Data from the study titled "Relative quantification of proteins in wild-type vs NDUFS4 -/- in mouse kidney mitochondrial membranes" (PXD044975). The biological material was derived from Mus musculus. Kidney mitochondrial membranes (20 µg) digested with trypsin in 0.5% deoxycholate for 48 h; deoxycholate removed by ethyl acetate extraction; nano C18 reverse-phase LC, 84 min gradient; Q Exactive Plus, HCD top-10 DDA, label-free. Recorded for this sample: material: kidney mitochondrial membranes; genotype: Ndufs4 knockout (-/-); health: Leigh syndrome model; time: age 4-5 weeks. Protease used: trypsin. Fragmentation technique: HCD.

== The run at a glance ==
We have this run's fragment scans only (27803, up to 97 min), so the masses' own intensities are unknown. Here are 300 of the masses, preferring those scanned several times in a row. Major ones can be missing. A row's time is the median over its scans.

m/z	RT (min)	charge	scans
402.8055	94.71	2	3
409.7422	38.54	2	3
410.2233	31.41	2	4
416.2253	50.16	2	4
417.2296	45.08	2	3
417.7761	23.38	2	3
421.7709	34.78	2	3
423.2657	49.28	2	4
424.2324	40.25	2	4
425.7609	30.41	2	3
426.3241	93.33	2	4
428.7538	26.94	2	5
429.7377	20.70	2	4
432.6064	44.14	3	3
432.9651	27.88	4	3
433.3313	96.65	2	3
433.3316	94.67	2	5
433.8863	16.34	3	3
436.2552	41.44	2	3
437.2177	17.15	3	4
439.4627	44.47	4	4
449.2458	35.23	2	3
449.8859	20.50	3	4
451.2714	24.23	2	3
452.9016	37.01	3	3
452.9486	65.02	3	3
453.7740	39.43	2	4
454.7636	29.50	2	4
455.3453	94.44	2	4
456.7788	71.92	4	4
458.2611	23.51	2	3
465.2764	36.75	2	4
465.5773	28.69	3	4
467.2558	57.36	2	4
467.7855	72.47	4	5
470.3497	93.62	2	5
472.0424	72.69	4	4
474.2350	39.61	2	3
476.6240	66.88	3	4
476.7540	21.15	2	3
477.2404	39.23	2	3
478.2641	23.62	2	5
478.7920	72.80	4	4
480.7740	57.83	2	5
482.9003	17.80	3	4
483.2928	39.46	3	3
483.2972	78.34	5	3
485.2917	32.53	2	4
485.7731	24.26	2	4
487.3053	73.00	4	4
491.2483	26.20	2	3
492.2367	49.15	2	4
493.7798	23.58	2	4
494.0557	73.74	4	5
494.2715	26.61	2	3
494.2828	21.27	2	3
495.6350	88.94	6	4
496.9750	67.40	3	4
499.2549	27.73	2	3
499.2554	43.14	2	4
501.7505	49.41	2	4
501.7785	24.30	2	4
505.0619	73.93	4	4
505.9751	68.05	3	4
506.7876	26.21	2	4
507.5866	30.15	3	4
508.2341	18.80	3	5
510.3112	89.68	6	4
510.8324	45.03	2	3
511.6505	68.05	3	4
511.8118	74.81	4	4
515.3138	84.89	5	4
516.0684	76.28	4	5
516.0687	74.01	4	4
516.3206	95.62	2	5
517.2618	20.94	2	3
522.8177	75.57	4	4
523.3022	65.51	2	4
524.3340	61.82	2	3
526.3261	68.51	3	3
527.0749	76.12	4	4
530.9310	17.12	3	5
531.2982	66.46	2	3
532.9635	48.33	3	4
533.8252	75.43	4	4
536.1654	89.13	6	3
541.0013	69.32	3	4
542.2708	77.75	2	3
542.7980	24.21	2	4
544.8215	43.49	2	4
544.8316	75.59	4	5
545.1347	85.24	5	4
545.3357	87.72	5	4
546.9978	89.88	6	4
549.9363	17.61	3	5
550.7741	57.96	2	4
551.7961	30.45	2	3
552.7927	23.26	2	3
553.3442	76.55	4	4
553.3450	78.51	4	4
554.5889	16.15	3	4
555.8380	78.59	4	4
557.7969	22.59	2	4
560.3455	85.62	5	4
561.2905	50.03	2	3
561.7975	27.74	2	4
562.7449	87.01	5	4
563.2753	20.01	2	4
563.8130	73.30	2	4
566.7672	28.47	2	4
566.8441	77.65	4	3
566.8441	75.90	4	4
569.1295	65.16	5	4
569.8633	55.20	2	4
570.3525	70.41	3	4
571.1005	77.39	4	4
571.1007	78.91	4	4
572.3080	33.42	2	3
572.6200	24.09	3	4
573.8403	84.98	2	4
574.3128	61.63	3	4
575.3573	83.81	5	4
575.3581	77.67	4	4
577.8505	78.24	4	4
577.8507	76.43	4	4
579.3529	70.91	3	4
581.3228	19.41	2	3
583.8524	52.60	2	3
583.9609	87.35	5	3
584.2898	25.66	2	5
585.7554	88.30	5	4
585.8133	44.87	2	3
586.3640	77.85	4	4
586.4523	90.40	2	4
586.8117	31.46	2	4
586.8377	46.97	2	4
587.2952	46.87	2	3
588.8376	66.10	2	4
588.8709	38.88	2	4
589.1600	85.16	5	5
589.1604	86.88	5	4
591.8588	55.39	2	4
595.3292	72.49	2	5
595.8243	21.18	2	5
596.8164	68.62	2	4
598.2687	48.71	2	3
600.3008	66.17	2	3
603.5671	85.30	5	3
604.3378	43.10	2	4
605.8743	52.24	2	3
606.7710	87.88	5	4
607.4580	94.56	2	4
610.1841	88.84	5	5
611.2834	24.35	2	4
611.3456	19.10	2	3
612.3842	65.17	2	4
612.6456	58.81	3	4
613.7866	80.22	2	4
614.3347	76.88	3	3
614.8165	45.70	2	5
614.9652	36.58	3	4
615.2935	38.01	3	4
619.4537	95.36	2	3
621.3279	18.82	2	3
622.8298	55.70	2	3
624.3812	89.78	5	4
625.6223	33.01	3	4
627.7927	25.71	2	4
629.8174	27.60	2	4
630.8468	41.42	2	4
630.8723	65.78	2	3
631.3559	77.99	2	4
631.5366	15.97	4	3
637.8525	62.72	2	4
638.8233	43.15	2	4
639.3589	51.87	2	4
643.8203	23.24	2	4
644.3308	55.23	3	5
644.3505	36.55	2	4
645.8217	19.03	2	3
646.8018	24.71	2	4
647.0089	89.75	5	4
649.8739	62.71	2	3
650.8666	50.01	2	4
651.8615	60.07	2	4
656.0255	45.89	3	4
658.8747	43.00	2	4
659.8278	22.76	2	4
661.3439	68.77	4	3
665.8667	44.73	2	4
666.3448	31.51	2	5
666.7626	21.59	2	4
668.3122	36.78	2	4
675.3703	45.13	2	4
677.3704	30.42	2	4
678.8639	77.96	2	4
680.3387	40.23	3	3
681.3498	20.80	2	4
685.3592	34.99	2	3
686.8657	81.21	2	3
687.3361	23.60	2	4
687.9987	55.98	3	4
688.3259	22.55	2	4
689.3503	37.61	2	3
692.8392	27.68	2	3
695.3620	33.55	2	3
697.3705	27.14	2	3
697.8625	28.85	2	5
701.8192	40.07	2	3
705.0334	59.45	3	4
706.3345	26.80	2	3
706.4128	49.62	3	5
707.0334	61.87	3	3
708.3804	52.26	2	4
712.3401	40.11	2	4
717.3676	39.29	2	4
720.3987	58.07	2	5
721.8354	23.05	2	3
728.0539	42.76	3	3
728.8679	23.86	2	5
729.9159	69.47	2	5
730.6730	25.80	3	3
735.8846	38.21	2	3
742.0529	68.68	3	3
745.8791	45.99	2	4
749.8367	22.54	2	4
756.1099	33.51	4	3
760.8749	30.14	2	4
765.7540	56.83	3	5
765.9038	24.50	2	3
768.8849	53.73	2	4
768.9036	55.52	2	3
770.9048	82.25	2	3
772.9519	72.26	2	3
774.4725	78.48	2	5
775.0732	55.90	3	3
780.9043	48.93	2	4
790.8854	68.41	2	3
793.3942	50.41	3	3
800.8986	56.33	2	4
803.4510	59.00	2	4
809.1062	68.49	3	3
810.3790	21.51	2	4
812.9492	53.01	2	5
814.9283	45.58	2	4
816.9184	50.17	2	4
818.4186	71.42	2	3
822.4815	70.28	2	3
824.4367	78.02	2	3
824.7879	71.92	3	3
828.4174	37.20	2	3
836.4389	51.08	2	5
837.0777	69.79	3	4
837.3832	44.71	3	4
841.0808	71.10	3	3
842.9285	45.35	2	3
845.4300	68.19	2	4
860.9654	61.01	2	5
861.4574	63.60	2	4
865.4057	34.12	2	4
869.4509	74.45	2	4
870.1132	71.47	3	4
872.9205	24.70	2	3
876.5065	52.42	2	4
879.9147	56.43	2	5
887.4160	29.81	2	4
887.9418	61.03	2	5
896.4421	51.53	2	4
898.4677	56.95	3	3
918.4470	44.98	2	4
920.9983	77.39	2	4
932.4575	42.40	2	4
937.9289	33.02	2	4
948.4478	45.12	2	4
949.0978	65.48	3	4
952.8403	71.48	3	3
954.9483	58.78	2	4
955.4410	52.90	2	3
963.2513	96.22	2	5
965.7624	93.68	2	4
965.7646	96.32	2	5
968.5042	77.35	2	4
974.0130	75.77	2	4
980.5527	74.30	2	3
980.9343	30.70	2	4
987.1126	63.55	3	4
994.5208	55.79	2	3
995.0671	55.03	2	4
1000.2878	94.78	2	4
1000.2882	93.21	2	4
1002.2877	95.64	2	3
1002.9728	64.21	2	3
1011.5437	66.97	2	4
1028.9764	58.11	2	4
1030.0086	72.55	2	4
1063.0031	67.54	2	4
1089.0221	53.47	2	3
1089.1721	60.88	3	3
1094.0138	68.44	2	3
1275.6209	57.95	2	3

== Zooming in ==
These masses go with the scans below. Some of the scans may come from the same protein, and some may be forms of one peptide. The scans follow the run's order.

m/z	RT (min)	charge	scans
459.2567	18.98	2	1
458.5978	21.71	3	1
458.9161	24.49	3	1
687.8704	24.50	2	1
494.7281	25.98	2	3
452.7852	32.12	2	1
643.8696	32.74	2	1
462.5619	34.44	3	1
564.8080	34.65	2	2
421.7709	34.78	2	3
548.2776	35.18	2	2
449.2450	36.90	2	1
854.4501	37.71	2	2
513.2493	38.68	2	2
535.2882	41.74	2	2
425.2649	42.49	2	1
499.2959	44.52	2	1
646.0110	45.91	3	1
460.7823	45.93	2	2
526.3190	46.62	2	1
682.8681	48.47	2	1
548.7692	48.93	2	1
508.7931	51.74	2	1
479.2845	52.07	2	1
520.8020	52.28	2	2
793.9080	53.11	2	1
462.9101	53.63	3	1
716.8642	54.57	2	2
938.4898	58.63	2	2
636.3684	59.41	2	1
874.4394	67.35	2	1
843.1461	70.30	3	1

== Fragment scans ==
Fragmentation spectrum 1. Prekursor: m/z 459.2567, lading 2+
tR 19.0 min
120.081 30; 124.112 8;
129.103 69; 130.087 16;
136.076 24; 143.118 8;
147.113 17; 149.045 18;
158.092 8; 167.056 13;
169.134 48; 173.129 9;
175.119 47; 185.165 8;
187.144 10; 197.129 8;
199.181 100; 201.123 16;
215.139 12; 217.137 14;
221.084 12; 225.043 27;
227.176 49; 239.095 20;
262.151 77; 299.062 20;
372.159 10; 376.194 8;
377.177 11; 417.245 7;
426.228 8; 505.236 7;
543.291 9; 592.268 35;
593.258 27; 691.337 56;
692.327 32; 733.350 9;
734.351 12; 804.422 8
Assignments:
175.119: y(1)
262.151: y(2)
376.194: y(3)
505.236: y(4)
592.268: y(5)
691.337: y(6)
804.422: y(7)
227.176: b(2)
158.092: y(1)-NH3
199.181: a(2)
Best hit: LLVSENSR - 99%
From: Acyl-coenzyme A synthetase ACSM2, mitochondrial (Acsm2, Q8K0L3)

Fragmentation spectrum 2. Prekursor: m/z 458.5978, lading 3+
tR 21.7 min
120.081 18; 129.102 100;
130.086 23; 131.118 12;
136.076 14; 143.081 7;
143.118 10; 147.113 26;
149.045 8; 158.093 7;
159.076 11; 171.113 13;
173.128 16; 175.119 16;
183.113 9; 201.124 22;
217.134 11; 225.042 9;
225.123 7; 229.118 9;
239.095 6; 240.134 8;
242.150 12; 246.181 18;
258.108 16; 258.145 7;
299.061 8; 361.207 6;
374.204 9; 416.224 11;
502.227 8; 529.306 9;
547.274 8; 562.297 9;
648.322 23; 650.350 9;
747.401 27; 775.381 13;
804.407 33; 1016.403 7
Assignments:
147.113: y(1)
246.181: y(2)
650.350: y(5)
747.401: y(6)
374.204: y(6)²⁺
258.145: b(2)
129.102: y(1)-H2O
130.086: y(1)-NH3
240.134: b(2)-H2O
242.150: int(AGL)
258.108: int(EAG)
502.227: int(PFEQ)
120.081: imm F
Best hit: KEAGLKPFEQVK - 90%
From: Long-chain-fatty-acid--CoA ligase 1 (Acsl1, P41216)

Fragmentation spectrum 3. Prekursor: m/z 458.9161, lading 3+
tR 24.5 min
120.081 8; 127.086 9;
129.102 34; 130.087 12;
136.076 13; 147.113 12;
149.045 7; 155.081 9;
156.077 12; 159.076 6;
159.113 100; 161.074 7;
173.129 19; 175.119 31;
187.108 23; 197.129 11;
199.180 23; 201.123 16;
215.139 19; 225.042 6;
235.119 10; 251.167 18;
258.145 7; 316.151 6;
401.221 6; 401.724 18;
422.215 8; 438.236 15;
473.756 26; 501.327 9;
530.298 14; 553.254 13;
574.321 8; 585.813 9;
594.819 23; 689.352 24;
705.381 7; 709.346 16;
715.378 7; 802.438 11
Assignments:
175.119: y(1)
501.327: y(4)
251.167: y(4)²⁺
438.236: y(8)²⁺
473.756: y(9)²⁺
530.298: y(10)²⁺
594.819: y(11)²⁺
187.108: b(2)
316.151: b(3)
585.813: y(11)-H2O²⁺
159.113: a(2)
159.076: int(GT)
Best hit: SVEIAGTTDGIRR - 99%
From: Long-chain-fatty-acid--CoA ligase 1 (Acsl1, P41216)

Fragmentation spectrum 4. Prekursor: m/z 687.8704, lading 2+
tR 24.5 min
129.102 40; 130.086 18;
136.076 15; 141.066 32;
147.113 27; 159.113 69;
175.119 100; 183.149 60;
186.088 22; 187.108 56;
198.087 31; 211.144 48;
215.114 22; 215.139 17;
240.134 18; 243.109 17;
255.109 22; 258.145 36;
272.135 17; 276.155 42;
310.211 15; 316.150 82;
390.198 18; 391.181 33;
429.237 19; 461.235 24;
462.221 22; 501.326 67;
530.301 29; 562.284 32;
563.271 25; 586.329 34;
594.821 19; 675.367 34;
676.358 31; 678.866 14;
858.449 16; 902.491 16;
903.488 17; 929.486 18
The same neutral mass as scan 3, in a different charge state and at about the same time. The peaks in common include scan 3's b(2), b(3), y(1), y(4), y(10)²⁺ and y(11)²⁺.
Assignments:
175.119: y(1)
501.326: y(4)
530.301: y(10)²⁺
594.821: y(11)²⁺
187.108: b(2)
316.150: b(3)
429.237: b(4)
858.449: y(8)-NH3
929.486: y(9)-NH3
159.113: a(2)
678.866: precursor-H2O²⁺
Best hit: SVEIAGTTDGIRR - 90%
From: Long-chain-fatty-acid--CoA ligase 1 (Acsl1, P41216)

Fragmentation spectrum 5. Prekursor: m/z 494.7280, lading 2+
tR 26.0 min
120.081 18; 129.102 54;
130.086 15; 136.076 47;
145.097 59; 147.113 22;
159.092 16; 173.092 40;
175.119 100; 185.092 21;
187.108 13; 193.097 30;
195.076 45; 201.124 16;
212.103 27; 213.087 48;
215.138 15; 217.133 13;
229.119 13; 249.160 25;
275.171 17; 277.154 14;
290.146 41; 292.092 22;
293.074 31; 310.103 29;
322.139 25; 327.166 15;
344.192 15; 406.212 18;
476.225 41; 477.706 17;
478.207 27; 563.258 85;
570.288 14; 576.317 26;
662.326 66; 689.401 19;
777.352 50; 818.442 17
Assignments:
175.119: y(1)
290.146: y(2)
476.225: y(3)
563.258: y(4)
662.326: y(5)
777.352: y(6)
212.103: b(2)
195.076: b(2)-NH3
310.103: b(3)-NH3
185.092: int(PD-CO)
187.108: int(VS)
213.087: int(PD)
159.092: imm W
Best hit: NPDVSWDR - 99%
From: Cytochrome c oxidase subunit NDUFA4 (Ndufa4, Q62425)

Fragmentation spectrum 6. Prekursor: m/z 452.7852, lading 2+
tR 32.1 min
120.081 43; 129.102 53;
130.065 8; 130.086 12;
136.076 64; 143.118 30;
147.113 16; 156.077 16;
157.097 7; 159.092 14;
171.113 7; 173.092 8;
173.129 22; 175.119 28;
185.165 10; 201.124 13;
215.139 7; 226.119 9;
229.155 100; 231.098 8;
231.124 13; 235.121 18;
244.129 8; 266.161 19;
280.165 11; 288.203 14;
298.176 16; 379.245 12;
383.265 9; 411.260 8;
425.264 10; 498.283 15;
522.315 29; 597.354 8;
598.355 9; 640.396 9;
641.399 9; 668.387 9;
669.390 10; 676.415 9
Assignments:
229.155: y(2)
266.161: b(2)
676.415: b(6)
Best hit: KHPSLIPL - 25% / another sequence or form - 75%
From: Cytochrome c oxidase subunit NDUFA4 (Ndufa4, Q62425), if the peptide is right

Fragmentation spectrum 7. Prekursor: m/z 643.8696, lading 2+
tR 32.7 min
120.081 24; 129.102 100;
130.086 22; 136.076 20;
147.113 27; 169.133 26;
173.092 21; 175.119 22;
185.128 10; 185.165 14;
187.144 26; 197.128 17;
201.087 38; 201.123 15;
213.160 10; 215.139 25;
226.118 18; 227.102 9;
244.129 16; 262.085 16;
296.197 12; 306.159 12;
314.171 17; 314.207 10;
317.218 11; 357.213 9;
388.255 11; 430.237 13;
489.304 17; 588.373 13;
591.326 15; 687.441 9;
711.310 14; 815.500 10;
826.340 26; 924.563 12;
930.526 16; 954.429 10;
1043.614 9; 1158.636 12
Assignments:
147.113: y(1)
317.218: y(3)
388.255: y(4)
489.304: y(5)
588.373: y(6)
687.441: y(7)
815.500: y(8)
930.526: y(9)
1043.614: y(10)
1158.636: y(11)
244.129: b(2)
357.213: b(3)
129.102: y(1)-H2O
130.086: y(1)-NH3
226.118: b(2)-H2O
227.102: b(2)-NH3
Best hit: KDIDQVVTAGLK - 99%
From: Glutathione hydrolase 1 proenzyme (Ggt1, Q60928)

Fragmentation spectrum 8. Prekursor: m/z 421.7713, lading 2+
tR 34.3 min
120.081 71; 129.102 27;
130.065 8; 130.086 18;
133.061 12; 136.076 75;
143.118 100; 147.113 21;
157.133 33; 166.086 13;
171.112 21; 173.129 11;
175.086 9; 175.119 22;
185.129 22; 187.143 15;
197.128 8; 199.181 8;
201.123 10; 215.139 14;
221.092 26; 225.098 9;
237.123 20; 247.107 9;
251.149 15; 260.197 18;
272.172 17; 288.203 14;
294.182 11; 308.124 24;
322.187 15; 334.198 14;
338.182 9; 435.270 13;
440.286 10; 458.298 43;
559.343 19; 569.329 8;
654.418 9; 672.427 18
Assignments:
147.113: y(1)
260.197: y(2)
458.298: y(4)
559.343: y(5)
672.427: y(6)
171.112: b(2)
129.102: y(1)-H2O
130.086: y(1)-NH3
440.286: y(4)-H2O
654.418: y(6)-H2O
143.118: a(2)
Best hit: GLLTPTLK - 99%
From: Long-chain-fatty-acid--CoA ligase 1 (Acsl1, P41216) (or a close relative)

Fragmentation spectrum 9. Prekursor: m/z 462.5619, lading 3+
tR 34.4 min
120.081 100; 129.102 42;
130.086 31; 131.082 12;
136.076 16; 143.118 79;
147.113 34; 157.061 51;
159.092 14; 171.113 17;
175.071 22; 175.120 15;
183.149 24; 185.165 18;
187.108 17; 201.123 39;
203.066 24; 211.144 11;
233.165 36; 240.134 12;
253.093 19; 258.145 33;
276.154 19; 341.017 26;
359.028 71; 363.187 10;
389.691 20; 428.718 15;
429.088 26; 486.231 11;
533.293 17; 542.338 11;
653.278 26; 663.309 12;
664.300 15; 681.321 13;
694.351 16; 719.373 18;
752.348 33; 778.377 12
Assignments:
147.113: y(1)
276.154: y(2)
533.293: y(5)
719.373: y(6)
428.718: y(7)²⁺
486.231: y(8)²⁺
203.066: b(2)
129.102: y(1)-H2O
130.086: y(1)-NH3
258.145: y(2)-H2O
175.071: a(2)
159.092: imm W
Best hit: SDVIDHWASVEK - 99%
From: Acyl-coenzyme A synthetase ACSM2, mitochondrial (Acsm2, Q8K0L3)

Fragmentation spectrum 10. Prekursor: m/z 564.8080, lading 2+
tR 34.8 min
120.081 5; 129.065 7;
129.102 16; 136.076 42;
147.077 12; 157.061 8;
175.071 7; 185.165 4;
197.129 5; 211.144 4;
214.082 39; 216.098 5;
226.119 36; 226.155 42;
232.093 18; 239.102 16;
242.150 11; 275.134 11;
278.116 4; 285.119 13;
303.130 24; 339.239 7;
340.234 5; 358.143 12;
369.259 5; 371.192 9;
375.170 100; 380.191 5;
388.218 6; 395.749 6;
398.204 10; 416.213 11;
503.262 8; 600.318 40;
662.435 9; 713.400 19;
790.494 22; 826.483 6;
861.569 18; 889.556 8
Assignments:
278.116: y(2)
375.170: y(3)
503.262: y(4)
600.318: y(5)
713.400: y(6)
826.483: y(7)
175.071: b(2)
232.093: b(3)
303.130: b(4)
416.213: b(5)
358.143: y(3)-NH3
157.061: b(2)-H2O
214.082: b(3)-H2O
285.119: b(4)-H2O
398.204: b(5)-H2O
147.077: a(2)
275.134: a(4)
388.218: a(5)
129.065: int(GA)
211.144: int(LP)
216.098: int(SGA)
226.119: int(PQ)
226.155: int(PK)
242.150: int(GAL)
339.239: int(LPK)
Best hit: SSGALLPKPQM - 99%
From: Cytochrome c oxidase subunit 6C (Cox6c, Q9CPQ1)

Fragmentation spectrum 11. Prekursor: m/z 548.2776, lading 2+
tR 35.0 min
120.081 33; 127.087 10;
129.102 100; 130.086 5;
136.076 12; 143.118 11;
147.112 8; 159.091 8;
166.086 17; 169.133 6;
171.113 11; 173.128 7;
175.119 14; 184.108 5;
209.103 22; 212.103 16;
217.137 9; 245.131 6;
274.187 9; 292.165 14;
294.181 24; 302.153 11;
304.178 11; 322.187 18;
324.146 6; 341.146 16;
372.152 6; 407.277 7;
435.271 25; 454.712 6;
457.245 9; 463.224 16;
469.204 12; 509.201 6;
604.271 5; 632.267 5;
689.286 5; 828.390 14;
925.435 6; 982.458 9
Assignments:
166.086: y(1)
294.181: y(2)
457.245: y(3)
828.390: y(6)
925.435: y(7)
463.224: y(7)²⁺
982.458: y(8)
171.113: b(2)
454.712: y(7)-NH3²⁺
143.118: a(2)
341.146: int(PNE)
372.152: int(NEQ)
469.204: int(PNEQ)
632.267: int(PNEQY)
120.081: imm F
136.076: imm Y
Best hit: LGPNEQYKF - 99%
From: Cytochrome c oxidase subunit NDUFA4 (Ndufa4, Q62425)

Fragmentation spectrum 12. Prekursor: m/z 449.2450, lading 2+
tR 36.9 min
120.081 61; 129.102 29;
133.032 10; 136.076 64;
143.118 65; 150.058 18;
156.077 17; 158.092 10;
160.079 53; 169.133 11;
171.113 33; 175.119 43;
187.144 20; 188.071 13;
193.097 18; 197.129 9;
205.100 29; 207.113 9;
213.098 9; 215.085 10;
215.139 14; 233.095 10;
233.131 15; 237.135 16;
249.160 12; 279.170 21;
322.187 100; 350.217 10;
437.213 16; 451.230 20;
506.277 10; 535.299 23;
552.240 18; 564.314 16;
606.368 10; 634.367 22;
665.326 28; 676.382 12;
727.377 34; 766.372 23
Assignments:
175.119: y(1)
322.187: y(2)
451.230: y(3)
564.314: y(4)
727.377: y(5)
171.113: b(2)
158.092: y(1)-NH3
143.118: a(2)
120.081: imm F
136.076: imm Y
Best hit: IGYLEFR - 99%
From: Lipocalin 16 (Gm39773, W8R375)

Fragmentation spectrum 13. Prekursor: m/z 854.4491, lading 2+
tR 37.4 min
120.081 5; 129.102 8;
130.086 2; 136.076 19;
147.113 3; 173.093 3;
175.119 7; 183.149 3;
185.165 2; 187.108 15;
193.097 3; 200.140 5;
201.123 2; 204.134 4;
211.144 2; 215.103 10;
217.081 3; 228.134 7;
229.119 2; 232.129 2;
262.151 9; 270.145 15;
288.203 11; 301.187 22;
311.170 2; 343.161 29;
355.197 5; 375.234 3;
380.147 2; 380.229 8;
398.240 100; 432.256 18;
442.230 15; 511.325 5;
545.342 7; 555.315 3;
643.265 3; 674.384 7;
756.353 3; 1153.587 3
Assignments:
147.113: y(1)
204.134: y(2)
301.187: y(3)
398.240: y(4)
511.325: y(5)
1153.587: y(11)
215.103: b(2)
343.161: b(3)
442.230: b(4)
555.315: b(5)
129.102: y(1)-H2O
130.086: y(1)-NH3
380.229: y(4)-H2O
187.108: a(2)
183.149: int(LP-CO)
200.140: int(VQ-CO)
201.123: int(ID-CO)
211.144: int(LP)
228.134: int(VQ)
229.119: int(ID)
Best hit: DVQVIDEQGNVLPPGK - 99%
From: Acyl-coenzyme A synthetase ACSM2, mitochondrial (Acsm2, Q8K0L3)

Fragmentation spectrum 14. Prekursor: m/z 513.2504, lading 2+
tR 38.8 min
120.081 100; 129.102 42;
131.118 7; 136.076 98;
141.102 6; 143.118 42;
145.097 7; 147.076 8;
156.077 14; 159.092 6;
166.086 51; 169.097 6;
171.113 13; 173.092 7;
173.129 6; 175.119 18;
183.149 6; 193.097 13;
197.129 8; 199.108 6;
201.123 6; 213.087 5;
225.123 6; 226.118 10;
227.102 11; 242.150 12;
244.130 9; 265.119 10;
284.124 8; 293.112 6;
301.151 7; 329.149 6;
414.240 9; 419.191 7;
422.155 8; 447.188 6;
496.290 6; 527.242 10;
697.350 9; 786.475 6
Assignments:
166.086: y(1)
329.149: y(2)
171.113: b(2)
414.240: b(4)
697.350: b(7)
419.191: y(7)-H2O²⁺
199.108: b(4)-NH3²⁺
143.118: a(2)
213.087: int(DP)
227.102: int(PE)
244.130: int(KD)
284.124: int(PEG)
447.188: int(PEGY)
120.081: imm F
136.076: imm Y
Best hit: GIKDPEGYF - 95%
From: Acyl-coenzyme A synthetase ACSM2, mitochondrial (Acsm2, Q8K0L3)

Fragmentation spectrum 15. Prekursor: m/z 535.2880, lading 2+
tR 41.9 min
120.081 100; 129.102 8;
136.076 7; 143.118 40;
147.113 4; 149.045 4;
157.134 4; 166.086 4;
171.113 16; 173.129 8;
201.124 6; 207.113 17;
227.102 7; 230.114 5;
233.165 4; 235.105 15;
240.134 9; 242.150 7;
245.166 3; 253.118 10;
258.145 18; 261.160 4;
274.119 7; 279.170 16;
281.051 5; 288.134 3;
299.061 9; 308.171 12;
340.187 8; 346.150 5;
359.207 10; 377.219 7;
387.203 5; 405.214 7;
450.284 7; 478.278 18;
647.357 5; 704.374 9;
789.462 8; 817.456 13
Assignments:
253.118: y(2)
171.113: b(2)
242.150: b(3)
478.278: b(5)
704.374: b(7)
817.456: b(8)
235.105: y(2)-H2O
143.118: a(2)
450.284: a(5)
789.462: a(8)
227.102: int(PE)
233.165: int(LF-CO)
261.160: int(LF)
308.171: int(AVH)
340.187: int(PEL)
120.081: imm F
Best hit: GIAVHPELFS - 98%
From: Long-chain-fatty-acid--CoA ligase 1 (Acsl1, P41216)

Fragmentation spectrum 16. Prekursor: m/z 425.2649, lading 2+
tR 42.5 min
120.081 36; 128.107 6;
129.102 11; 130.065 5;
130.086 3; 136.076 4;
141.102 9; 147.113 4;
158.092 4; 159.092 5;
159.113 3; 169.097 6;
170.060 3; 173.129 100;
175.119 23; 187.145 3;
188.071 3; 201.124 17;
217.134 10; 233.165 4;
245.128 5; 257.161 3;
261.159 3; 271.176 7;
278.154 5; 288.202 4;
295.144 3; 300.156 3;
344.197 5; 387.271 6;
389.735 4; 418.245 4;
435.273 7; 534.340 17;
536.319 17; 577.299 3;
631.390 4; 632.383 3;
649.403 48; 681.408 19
Assignments:
175.119: y(1)
288.202: y(2)
435.273: y(3)
536.319: y(4)
649.403: y(5)
201.124: b(2)
158.092: y(1)-NH3
271.176: y(2)-NH3
418.245: y(3)-NH3
631.390: y(5)-H2O
632.383: y(5)-NH3
173.129: a(2)
233.165: int(FL-CO)
261.159: int(FL)
120.081: imm F
Best hit: TVLTFLR - 99%
From: Long-chain-fatty-acid--CoA ligase 1 (Acsl1, P41216)

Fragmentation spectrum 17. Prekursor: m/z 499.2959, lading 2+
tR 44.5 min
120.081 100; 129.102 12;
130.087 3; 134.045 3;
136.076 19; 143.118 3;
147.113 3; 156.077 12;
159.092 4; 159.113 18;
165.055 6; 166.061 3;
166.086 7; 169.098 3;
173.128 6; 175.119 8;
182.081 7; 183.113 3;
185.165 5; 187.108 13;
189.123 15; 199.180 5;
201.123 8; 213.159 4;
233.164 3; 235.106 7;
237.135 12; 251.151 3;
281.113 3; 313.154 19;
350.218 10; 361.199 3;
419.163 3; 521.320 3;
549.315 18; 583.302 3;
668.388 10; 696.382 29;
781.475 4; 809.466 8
Assignments:
189.123: y(2)
237.135: b(2)
350.218: b(3)
549.315: b(6)
696.382: b(7)
809.466: b(8)
521.320: a(6)
668.388: a(7)
781.475: a(8)
185.165: int(IV-CO)
213.159: int(IV)
251.151: int(HI)
120.081: imm F
Best hit: VHIAGAFIVA - 98%
From: Cytochrome c oxidase subunit 6C (Cox6c, Q9CPQ1)

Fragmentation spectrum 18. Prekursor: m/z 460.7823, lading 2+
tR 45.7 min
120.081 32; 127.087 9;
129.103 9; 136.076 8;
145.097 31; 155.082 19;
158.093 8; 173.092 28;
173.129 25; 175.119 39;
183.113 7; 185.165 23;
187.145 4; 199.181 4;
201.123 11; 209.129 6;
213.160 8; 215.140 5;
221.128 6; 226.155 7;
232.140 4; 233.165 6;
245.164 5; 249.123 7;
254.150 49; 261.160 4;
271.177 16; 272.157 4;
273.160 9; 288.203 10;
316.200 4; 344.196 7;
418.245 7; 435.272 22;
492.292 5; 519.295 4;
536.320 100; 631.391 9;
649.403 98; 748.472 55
Compared with scan 16, this peptide measures about 71.03 Da heavier. The peaks in common include scan 16's y(1), y(2), y(3), y(4) and y(5). Shifted by that mass: scan 16's b(2) to 272.157 (b(3) here).
Assignments:
175.119: y(1)
288.203: y(2)
435.272: y(3)
536.320: y(4)
649.403: y(5)
748.472: y(6)
173.092: b(2)
272.157: b(3)
158.093: y(1)-NH3
271.177: y(2)-NH3
418.245: y(3)-NH3
519.295: y(4)-NH3
631.391: y(5)-H2O
316.200: y(5)-H2O²⁺
155.082: b(2)-H2O
254.150: b(3)-H2O
145.097: a(2)
173.129: int(TV-CO)
183.113: int(TV-H2O)
185.165: int(VL-CO)
187.145: int(LT-CO)
201.123: int(TV)
213.160: int(VL)
215.140: int(LT)
221.128: int(TF-CO)
233.165: int(FL-CO)
249.123: int(TF)
261.160: int(FL)
120.081: imm F
Best hit: ATVLTFLR - 99%
From: Long-chain-fatty-acid--CoA ligase 1 (Acsl1, P41216)

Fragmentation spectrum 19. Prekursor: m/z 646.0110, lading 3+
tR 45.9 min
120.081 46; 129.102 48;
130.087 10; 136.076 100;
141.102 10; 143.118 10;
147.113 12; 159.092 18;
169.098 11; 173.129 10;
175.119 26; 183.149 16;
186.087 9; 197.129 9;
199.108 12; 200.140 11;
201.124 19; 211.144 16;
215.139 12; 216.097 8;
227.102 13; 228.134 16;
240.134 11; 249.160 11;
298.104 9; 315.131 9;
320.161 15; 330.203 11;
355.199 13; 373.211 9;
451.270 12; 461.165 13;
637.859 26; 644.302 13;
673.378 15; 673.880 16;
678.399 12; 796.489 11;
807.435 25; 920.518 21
Assignments:
175.119: y(1)
451.270: y(3)
678.399: y(5)
807.435: y(6)
920.518: y(7)
637.859: y(10)²⁺
673.378: y(11)²⁺
186.087: b(2)
315.131: b(3)
298.104: b(3)-NH3
461.165: b(4)-NH3
644.302: b(6)-H2O
141.102: int(AP-CO)
169.098: int(AP)
199.108: int(PE-CO)
200.140: int(NI-CO)
227.102: int(PE)
228.134: int(NI)
355.199: int(PEK)
136.076: imm Y
673.880: y(11)²⁺+i
Best hit: QGEYIAPEKIENIYLR - 99%
From: Long-chain-fatty-acid--CoA ligase 1 (Acsl1, P41216)

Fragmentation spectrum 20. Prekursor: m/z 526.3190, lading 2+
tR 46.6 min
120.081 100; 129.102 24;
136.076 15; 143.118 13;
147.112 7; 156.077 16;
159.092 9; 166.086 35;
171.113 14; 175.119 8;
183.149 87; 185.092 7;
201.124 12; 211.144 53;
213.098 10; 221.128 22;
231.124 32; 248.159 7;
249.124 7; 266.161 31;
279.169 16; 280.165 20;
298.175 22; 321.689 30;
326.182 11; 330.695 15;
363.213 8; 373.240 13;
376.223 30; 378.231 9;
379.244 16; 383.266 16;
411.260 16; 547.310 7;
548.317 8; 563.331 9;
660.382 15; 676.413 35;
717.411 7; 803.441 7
Assignments:
166.086: y(1)
279.169: y(2)
376.223: y(3)
266.161: b(2)
363.213: b(3)
563.331: b(5)
676.413: b(6)
378.231: b(7)-H2O²⁺
280.165: int(PSL-H2O)
298.175: int(PSL)
411.260: int(PSLI)
120.081: imm F
Best hit: KHPSLIPLF - 99%
From: Cytochrome c oxidase subunit NDUFA4 (Ndufa4, Q62425)

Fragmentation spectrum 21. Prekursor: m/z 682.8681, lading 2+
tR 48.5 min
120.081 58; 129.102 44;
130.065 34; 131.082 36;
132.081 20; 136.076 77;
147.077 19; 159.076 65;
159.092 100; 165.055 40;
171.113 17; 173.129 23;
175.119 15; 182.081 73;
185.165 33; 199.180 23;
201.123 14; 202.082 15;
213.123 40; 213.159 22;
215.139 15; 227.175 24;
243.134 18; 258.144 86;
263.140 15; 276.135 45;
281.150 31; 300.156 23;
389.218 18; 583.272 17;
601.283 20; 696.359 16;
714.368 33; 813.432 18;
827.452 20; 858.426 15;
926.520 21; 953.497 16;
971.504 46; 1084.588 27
Assignments:
182.081: y(1)
281.150: y(2)
159.076: b(2)
258.144: b(3)
858.426: b(8)
971.504: b(9)
1084.588: b(10)
263.140: y(2)-H2O
953.497: b(9)-H2O
131.082: a(2)
136.076: imm Y
Best hit: SAVLEDDKLLVY - 99%
From: Long-chain-fatty-acid--CoA ligase 1 (Acsl1, P41216)

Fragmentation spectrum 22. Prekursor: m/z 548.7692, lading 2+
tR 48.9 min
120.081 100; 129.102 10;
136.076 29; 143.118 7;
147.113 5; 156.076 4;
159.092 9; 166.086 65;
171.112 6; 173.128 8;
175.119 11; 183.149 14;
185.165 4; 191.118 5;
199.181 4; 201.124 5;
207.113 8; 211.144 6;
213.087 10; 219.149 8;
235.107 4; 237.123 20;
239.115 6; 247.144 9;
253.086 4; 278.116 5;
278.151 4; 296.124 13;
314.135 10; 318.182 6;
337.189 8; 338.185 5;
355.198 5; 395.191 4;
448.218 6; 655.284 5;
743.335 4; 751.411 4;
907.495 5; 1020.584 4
Assignments:
166.086: y(1)
237.123: y(2)
171.112: b(2)
448.218: b(4)
318.182: y(3)-H2O
743.335: b(7)-H2O
143.118: a(2)
173.128: int(TV-CO)
201.124: int(TV)
213.087: int(PD)
278.116: int(YN)
296.124: int(PDT-H2O)
314.135: int(PDT)
120.081: imm F
136.076: imm Y
Best hit: IGYNPDTVAF - 75% / another sequence or form - 25%
From: Elongation factor 1-alpha 1 (Eef1a1, P10126), if the peptide is right

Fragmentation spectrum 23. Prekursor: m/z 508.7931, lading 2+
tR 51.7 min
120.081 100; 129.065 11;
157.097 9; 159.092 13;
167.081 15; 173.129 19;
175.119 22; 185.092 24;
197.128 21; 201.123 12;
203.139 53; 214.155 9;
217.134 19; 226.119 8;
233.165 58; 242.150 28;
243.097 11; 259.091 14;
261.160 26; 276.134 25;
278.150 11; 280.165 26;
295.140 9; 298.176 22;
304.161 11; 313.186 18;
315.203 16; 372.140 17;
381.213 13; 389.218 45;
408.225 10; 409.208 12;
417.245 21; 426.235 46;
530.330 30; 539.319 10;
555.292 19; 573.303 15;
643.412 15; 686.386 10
Assignments:
203.139: y(2)
261.160: b(2)
389.218: b(3)
573.303: b(5)
686.386: b(6)
313.186: y(3)-H2O
555.292: b(5)-H2O
233.165: a(2)
280.165: int(PSI-H2O)
298.176: int(PSI)
426.235: int(QPSI)
539.319: int(PSIQL)
120.081: imm F
Best hit: LFQPSIQLA - 99%
From: Glutathione hydrolase 1 proenzyme (Ggt1, Q60928)

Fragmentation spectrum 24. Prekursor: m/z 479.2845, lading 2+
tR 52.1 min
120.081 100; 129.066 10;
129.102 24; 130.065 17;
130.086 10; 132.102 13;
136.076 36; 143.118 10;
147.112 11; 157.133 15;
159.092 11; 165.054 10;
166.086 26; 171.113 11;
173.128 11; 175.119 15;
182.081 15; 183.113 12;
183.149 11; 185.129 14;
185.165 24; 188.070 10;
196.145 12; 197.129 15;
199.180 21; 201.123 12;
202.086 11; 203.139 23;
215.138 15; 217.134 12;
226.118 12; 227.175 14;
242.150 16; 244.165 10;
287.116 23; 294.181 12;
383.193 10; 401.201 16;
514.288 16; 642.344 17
Assignments:
203.139: y(2)
185.129: b(2)
401.201: b(4)
514.288: b(5)
642.344: b(6)
383.193: b(4)-H2O
157.133: a(2)
Best hit: LADTLQILA - 99%
From: Glutathione hydrolase 1 proenzyme (Ggt1, Q60928)

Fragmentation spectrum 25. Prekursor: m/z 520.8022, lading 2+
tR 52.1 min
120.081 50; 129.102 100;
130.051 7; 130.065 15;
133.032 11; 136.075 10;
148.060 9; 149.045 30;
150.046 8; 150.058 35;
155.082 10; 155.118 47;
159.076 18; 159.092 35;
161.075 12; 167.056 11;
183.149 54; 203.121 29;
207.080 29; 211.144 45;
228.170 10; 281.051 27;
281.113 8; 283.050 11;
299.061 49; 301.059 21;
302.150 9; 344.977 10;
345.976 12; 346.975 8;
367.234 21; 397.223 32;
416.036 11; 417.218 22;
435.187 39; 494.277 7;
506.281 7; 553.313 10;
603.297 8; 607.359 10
Assignments:
150.058: y(1)
207.080: y(2)
417.218: y(4)
603.297: y(5)
228.170: b(2)
211.144: b(2)-NH3
607.359: b(5)-NH3
397.223: int(PIW)
494.277: int(PIWP)
159.092: imm W
Best hit: VKPIWPIGM - 99%
From: Acyl-coenzyme A synthetase ACSM2, mitochondrial (Acsm2, Q8K0L3)

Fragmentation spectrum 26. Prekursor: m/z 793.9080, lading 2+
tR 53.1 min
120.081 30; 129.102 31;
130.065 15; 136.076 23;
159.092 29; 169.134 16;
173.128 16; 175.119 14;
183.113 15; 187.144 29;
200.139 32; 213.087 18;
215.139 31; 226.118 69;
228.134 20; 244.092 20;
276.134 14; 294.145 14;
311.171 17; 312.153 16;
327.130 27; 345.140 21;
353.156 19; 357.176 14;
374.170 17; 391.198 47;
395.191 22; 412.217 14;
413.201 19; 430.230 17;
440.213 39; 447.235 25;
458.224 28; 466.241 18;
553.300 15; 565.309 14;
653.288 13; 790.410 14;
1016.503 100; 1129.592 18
Assignments:
447.235: y(3)
790.410: y(6)
1016.503: y(8)
1129.592: y(9)
244.092: b(3)
345.140: b(4)
458.224: b(5)
129.102: y(1)-H2O
327.130: b(4)-H2O
440.213: b(5)-H2O
553.300: b(6)-H2O
430.230: a(5)
357.176: int(LEN)
159.092: imm W
Best hit: GGETLLPETLENWK - 90%
From: Acyl-coenzyme A synthetase ACSM2, mitochondrial (Acsm2, Q8K0L3)

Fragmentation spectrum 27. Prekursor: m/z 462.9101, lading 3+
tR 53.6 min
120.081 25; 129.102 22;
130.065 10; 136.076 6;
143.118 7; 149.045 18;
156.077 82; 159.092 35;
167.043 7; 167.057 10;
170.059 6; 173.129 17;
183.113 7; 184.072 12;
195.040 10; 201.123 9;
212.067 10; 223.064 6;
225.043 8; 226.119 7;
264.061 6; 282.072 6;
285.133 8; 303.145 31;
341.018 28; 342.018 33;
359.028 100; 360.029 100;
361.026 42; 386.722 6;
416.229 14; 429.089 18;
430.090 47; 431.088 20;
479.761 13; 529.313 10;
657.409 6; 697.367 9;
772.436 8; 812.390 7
Assignments:
156.077: y(1)
303.145: y(2)
416.229: y(3)
529.313: y(4)
657.409: y(5)
772.436: y(6)
386.722: y(6)²⁺
479.761: y(7)²⁺
285.133: y(2)-H2O
212.067: b(2)-NH3
120.081: imm F
159.092: imm W
Best hit: NNSLWDKLIFH - 99%
From: Long-chain-fatty-acid--CoA ligase 1 (Acsl1, P41216)

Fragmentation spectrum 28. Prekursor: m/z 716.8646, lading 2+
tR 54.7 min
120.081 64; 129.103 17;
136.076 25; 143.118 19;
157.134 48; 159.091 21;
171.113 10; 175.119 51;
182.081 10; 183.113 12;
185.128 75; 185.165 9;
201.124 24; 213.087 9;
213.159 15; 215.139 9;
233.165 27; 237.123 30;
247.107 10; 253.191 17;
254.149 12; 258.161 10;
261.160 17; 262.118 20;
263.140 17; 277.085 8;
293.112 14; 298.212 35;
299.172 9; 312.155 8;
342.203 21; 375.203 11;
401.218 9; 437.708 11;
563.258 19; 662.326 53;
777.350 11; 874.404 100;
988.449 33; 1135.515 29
Against scan 5, this peptide measures about 444.27 Da heavier. Recurring here: scan 5's y(1), y(4), y(5) and y(6).
Assignments:
175.119: y(1)
563.258: y(4)
662.326: y(5)
777.350: y(6)
874.404: y(7)
437.708: y(7)²⁺
988.449: y(8)
1135.515: y(9)
185.128: b(2)
298.212: b(3)
157.134: a(2)
213.087: int(PD)
233.165: int(LF-CO)
261.160: int(LF)
262.118: int(FN)
312.155: int(PDV)
375.203: int(LFN)
120.081: imm F
159.091: imm W
Best hit: LALFNPDVSWDR - 99%
From: Cytochrome c oxidase subunit NDUFA4 (Ndufa4, Q62425)

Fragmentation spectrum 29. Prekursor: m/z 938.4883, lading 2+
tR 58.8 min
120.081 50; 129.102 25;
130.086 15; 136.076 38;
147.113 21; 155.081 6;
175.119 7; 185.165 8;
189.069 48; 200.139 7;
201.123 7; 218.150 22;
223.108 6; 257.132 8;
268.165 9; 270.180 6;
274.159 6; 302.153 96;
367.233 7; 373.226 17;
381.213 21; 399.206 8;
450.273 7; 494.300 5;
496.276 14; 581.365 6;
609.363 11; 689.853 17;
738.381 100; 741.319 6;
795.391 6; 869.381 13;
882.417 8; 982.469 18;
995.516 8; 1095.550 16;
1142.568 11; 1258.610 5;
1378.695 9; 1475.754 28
Assignments:
147.113: y(1)
218.150: y(2)
381.213: y(3)
494.300: y(4)
995.516: y(8)
1378.695: y(12)
689.853: y(12)²⁺
1475.754: y(13)
738.381: y(13)²⁺
189.069: b(2)
302.153: b(3)
129.102: y(1)-H2O
130.086: y(1)-NH3
200.139: y(2)-H2O
201.123: y(2)-NH3
274.159: a(3)
155.081: int(PG)
270.180: int(GLV)
367.233: int(GLVP)
136.076: imm Y
Best hit: MGLVPPGTQMEQLLYAK - 99%
From: Sideroflexin-2 (Sfxn2, Q925N2)

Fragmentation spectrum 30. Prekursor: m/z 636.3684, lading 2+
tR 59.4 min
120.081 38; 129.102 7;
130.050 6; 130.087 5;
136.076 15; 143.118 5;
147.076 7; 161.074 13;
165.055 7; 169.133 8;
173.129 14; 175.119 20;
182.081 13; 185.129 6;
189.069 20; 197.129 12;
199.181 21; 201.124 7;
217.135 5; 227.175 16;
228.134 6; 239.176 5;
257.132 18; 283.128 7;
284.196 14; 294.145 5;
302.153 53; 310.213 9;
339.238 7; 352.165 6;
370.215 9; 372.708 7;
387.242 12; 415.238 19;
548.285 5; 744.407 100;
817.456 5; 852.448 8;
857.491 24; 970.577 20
Assignments:
175.119: y(1)
548.285: y(4)
744.407: y(6)
372.708: y(6)²⁺
857.491: y(7)
970.577: y(8)
189.069: b(2)
302.153: b(3)
415.238: b(4)
161.074: a(2)
387.242: a(4)
169.133: int(PV-CO)
197.129: int(PV)
199.181: int(IL-CO)
227.175: int(IL)
310.213: int(LPV)
Best hit: GMILLPVIMER - 90%
From: Sideroflexin-2 (Sfxn2, Q925N2)

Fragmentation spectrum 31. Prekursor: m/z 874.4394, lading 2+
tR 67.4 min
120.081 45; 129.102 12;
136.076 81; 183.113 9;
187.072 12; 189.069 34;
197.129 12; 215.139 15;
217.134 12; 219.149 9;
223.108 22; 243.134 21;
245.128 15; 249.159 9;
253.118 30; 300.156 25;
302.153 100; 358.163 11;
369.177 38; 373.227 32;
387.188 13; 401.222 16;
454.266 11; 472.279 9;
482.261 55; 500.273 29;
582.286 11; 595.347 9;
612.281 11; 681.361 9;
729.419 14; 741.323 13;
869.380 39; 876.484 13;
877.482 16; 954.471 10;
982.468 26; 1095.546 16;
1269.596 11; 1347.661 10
Against scan 29, this peptide measures about 128.10 Da lighter. Shared peaks include scan 29's b(2) and b(3). Moved by the same mass: scan 29's y(3) to 253.118 (y(2) here), y(13) to 1347.661 (y(12) here).
Assignments:
253.118: y(2)
1347.661: y(12)
189.069: b(2)
302.153: b(3)
401.222: b(4)
1269.596: b(12)
373.227: a(4)
612.281: int(PPGTQM)
136.076: imm Y
Best hit: MGLVPPGTQMEQLLYA - 70% / another sequence or form - 30%
From: Sideroflexin-2 (Sfxn2, Q925N2), if the peptide is right

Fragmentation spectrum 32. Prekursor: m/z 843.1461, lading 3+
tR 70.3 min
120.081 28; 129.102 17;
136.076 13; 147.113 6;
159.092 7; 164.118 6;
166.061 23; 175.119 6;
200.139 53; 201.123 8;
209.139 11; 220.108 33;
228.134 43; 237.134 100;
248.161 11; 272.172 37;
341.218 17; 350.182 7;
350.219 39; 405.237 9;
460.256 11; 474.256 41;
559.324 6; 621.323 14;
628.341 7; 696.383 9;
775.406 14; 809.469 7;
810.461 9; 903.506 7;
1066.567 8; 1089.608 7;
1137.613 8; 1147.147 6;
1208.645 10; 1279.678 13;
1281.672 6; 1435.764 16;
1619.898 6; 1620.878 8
Compared with scan 17, this peptide measures about 1529.84 Da heavier. The peaks in common include that scan's b(2), b(3), b(7) and b(8).
Assignments:
175.119: y(1)
272.172: y(2)
628.341: y(6)
775.406: y(7)
903.506: y(8)
1066.567: y(9)
1137.613: y(10)
1208.645: y(11)
1279.678: y(12)
1435.764: y(14)
1619.898: y(16)
1089.608: y(22)²⁺
237.134: b(2)
350.219: b(3)
696.383: b(7)
809.469: b(8)
405.237: b(8)²⁺
209.139: a(2)
228.134: int(GVA)
341.218: int(VALG)
120.081: imm F
136.076: imm Y
Best hit: VHIAGAFIVALGVAAAYKFGVAEPR - 99%
From: Cytochrome c oxidase subunit 6C (Cox6c, Q9CPQ1)

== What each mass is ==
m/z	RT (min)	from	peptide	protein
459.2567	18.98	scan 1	LLVSENSR	Acsm2
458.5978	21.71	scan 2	KEAGLKPFEQVK	Acsl1
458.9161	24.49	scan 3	SVEIAGTTDGIRR	Acsl1
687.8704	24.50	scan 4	SVEIAGTTDGIRR	Acsl1
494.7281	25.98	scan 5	NPDVSWDR	Ndufa4
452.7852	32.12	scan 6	KHPSLIPL (only a guess)	Ndufa4, if the peptide is right
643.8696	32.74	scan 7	KDIDQVVTAGLK	Ggt1
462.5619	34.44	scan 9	SDVIDHWASVEK	Acsm2
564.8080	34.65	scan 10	SSGALLPKPQM	Cox6c
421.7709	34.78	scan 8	GLLTPTLK	Acsl1 (or a close relative)
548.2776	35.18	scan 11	LGPNEQYKF	Ndufa4
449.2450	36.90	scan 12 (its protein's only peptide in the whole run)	IGYLEFR	Lipocalin 16 (W8R375) (rests on one peptide)
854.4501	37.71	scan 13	DVQVIDEQGNVLPPGK	Acsm2
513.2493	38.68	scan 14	GIKDPEGYF	Acsm2
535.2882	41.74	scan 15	GIAVHPELFS	Acsl1
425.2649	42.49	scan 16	TVLTFLR	Acsl1
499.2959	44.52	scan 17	VHIAGAFIVA	Cox6c
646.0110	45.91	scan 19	QGEYIAPEKIENIYLR	Acsl1
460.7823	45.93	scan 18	ATVLTFLR	Acsl1
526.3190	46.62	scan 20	KHPSLIPLF	Ndufa4
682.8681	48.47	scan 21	SAVLEDDKLLVY	Acsl1
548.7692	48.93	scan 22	IGYNPDTVAF (uncertain)	Eef1a1, if the peptide is right
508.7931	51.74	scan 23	LFQPSIQLA	Ggt1
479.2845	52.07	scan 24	LADTLQILA	Ggt1
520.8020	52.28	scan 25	VKPIWPIGM	Acsm2
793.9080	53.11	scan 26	GGETLLPETLENWK	Acsm2
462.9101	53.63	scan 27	NNSLWDKLIFH	Acsl1
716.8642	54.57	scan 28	LALFNPDVSWDR	Ndufa4
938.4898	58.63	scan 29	MGLVPPGTQMEQLLYAK	Sfxn2
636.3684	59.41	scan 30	GMILLPVIMER	Sfxn2
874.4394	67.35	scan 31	MGLVPPGTQMEQLLYA (uncertain)	Sfxn2, if the peptide is right
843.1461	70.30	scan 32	VHIAGAFIVALGVAAAYKFGVAEPR	Cox6c

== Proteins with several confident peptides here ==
- Scans 1, 9, 13, 14, 25 and 26: 6 peptides of Acyl-coenzyme A synthetase ACSM2, mitochondrial (Acsm2, Q8K0L3). These scans cover residues 48-59, 181-188, 338-351, 392-407, 415-423 and 449-457 of its 575 residues.
- Scans 2, 3, 4, 8, 15, 16, 18, 19, 21 and 27: 9 peptides of Long-chain-fatty-acid--CoA ligase 1 (Acsl1, P41216). These scans cover residues 61-85, 409-419, 441-448, 565-580, 644-665 and 669-676 of its 699 residues. 1 of the peptides could also come from a close relative.
- Scans 5, 11, 20 and 28: 4 peptides of Cytochrome c oxidase subunit NDUFA4 (Ndufa4, Q62425). These scans cover residues 11-19, 36-47 and 57-65 of its 82 residues. Scan 6 may belong here too.
- Scans 7, 23 and 24: 3 peptides of Glutathione hydrolase 1 proenzyme (Ggt1, Q60928). These scans cover residues 155-163, 212-220 and 516-527 of its 568 residues.
- Scans 10, 17 and 32: 3 peptides of Cytochrome c oxidase subunit 6C (Cox6c, Q9CPQ1). These scans cover residues 2-12 and 22-46 of its 76 residues.
- Scans 29 and 30: 2 peptides of Sideroflexin-2 (Sfxn2, Q925N2). These scans cover residues 55-71 and 239-249 of its 322 residues. Scan 31 may belong here too.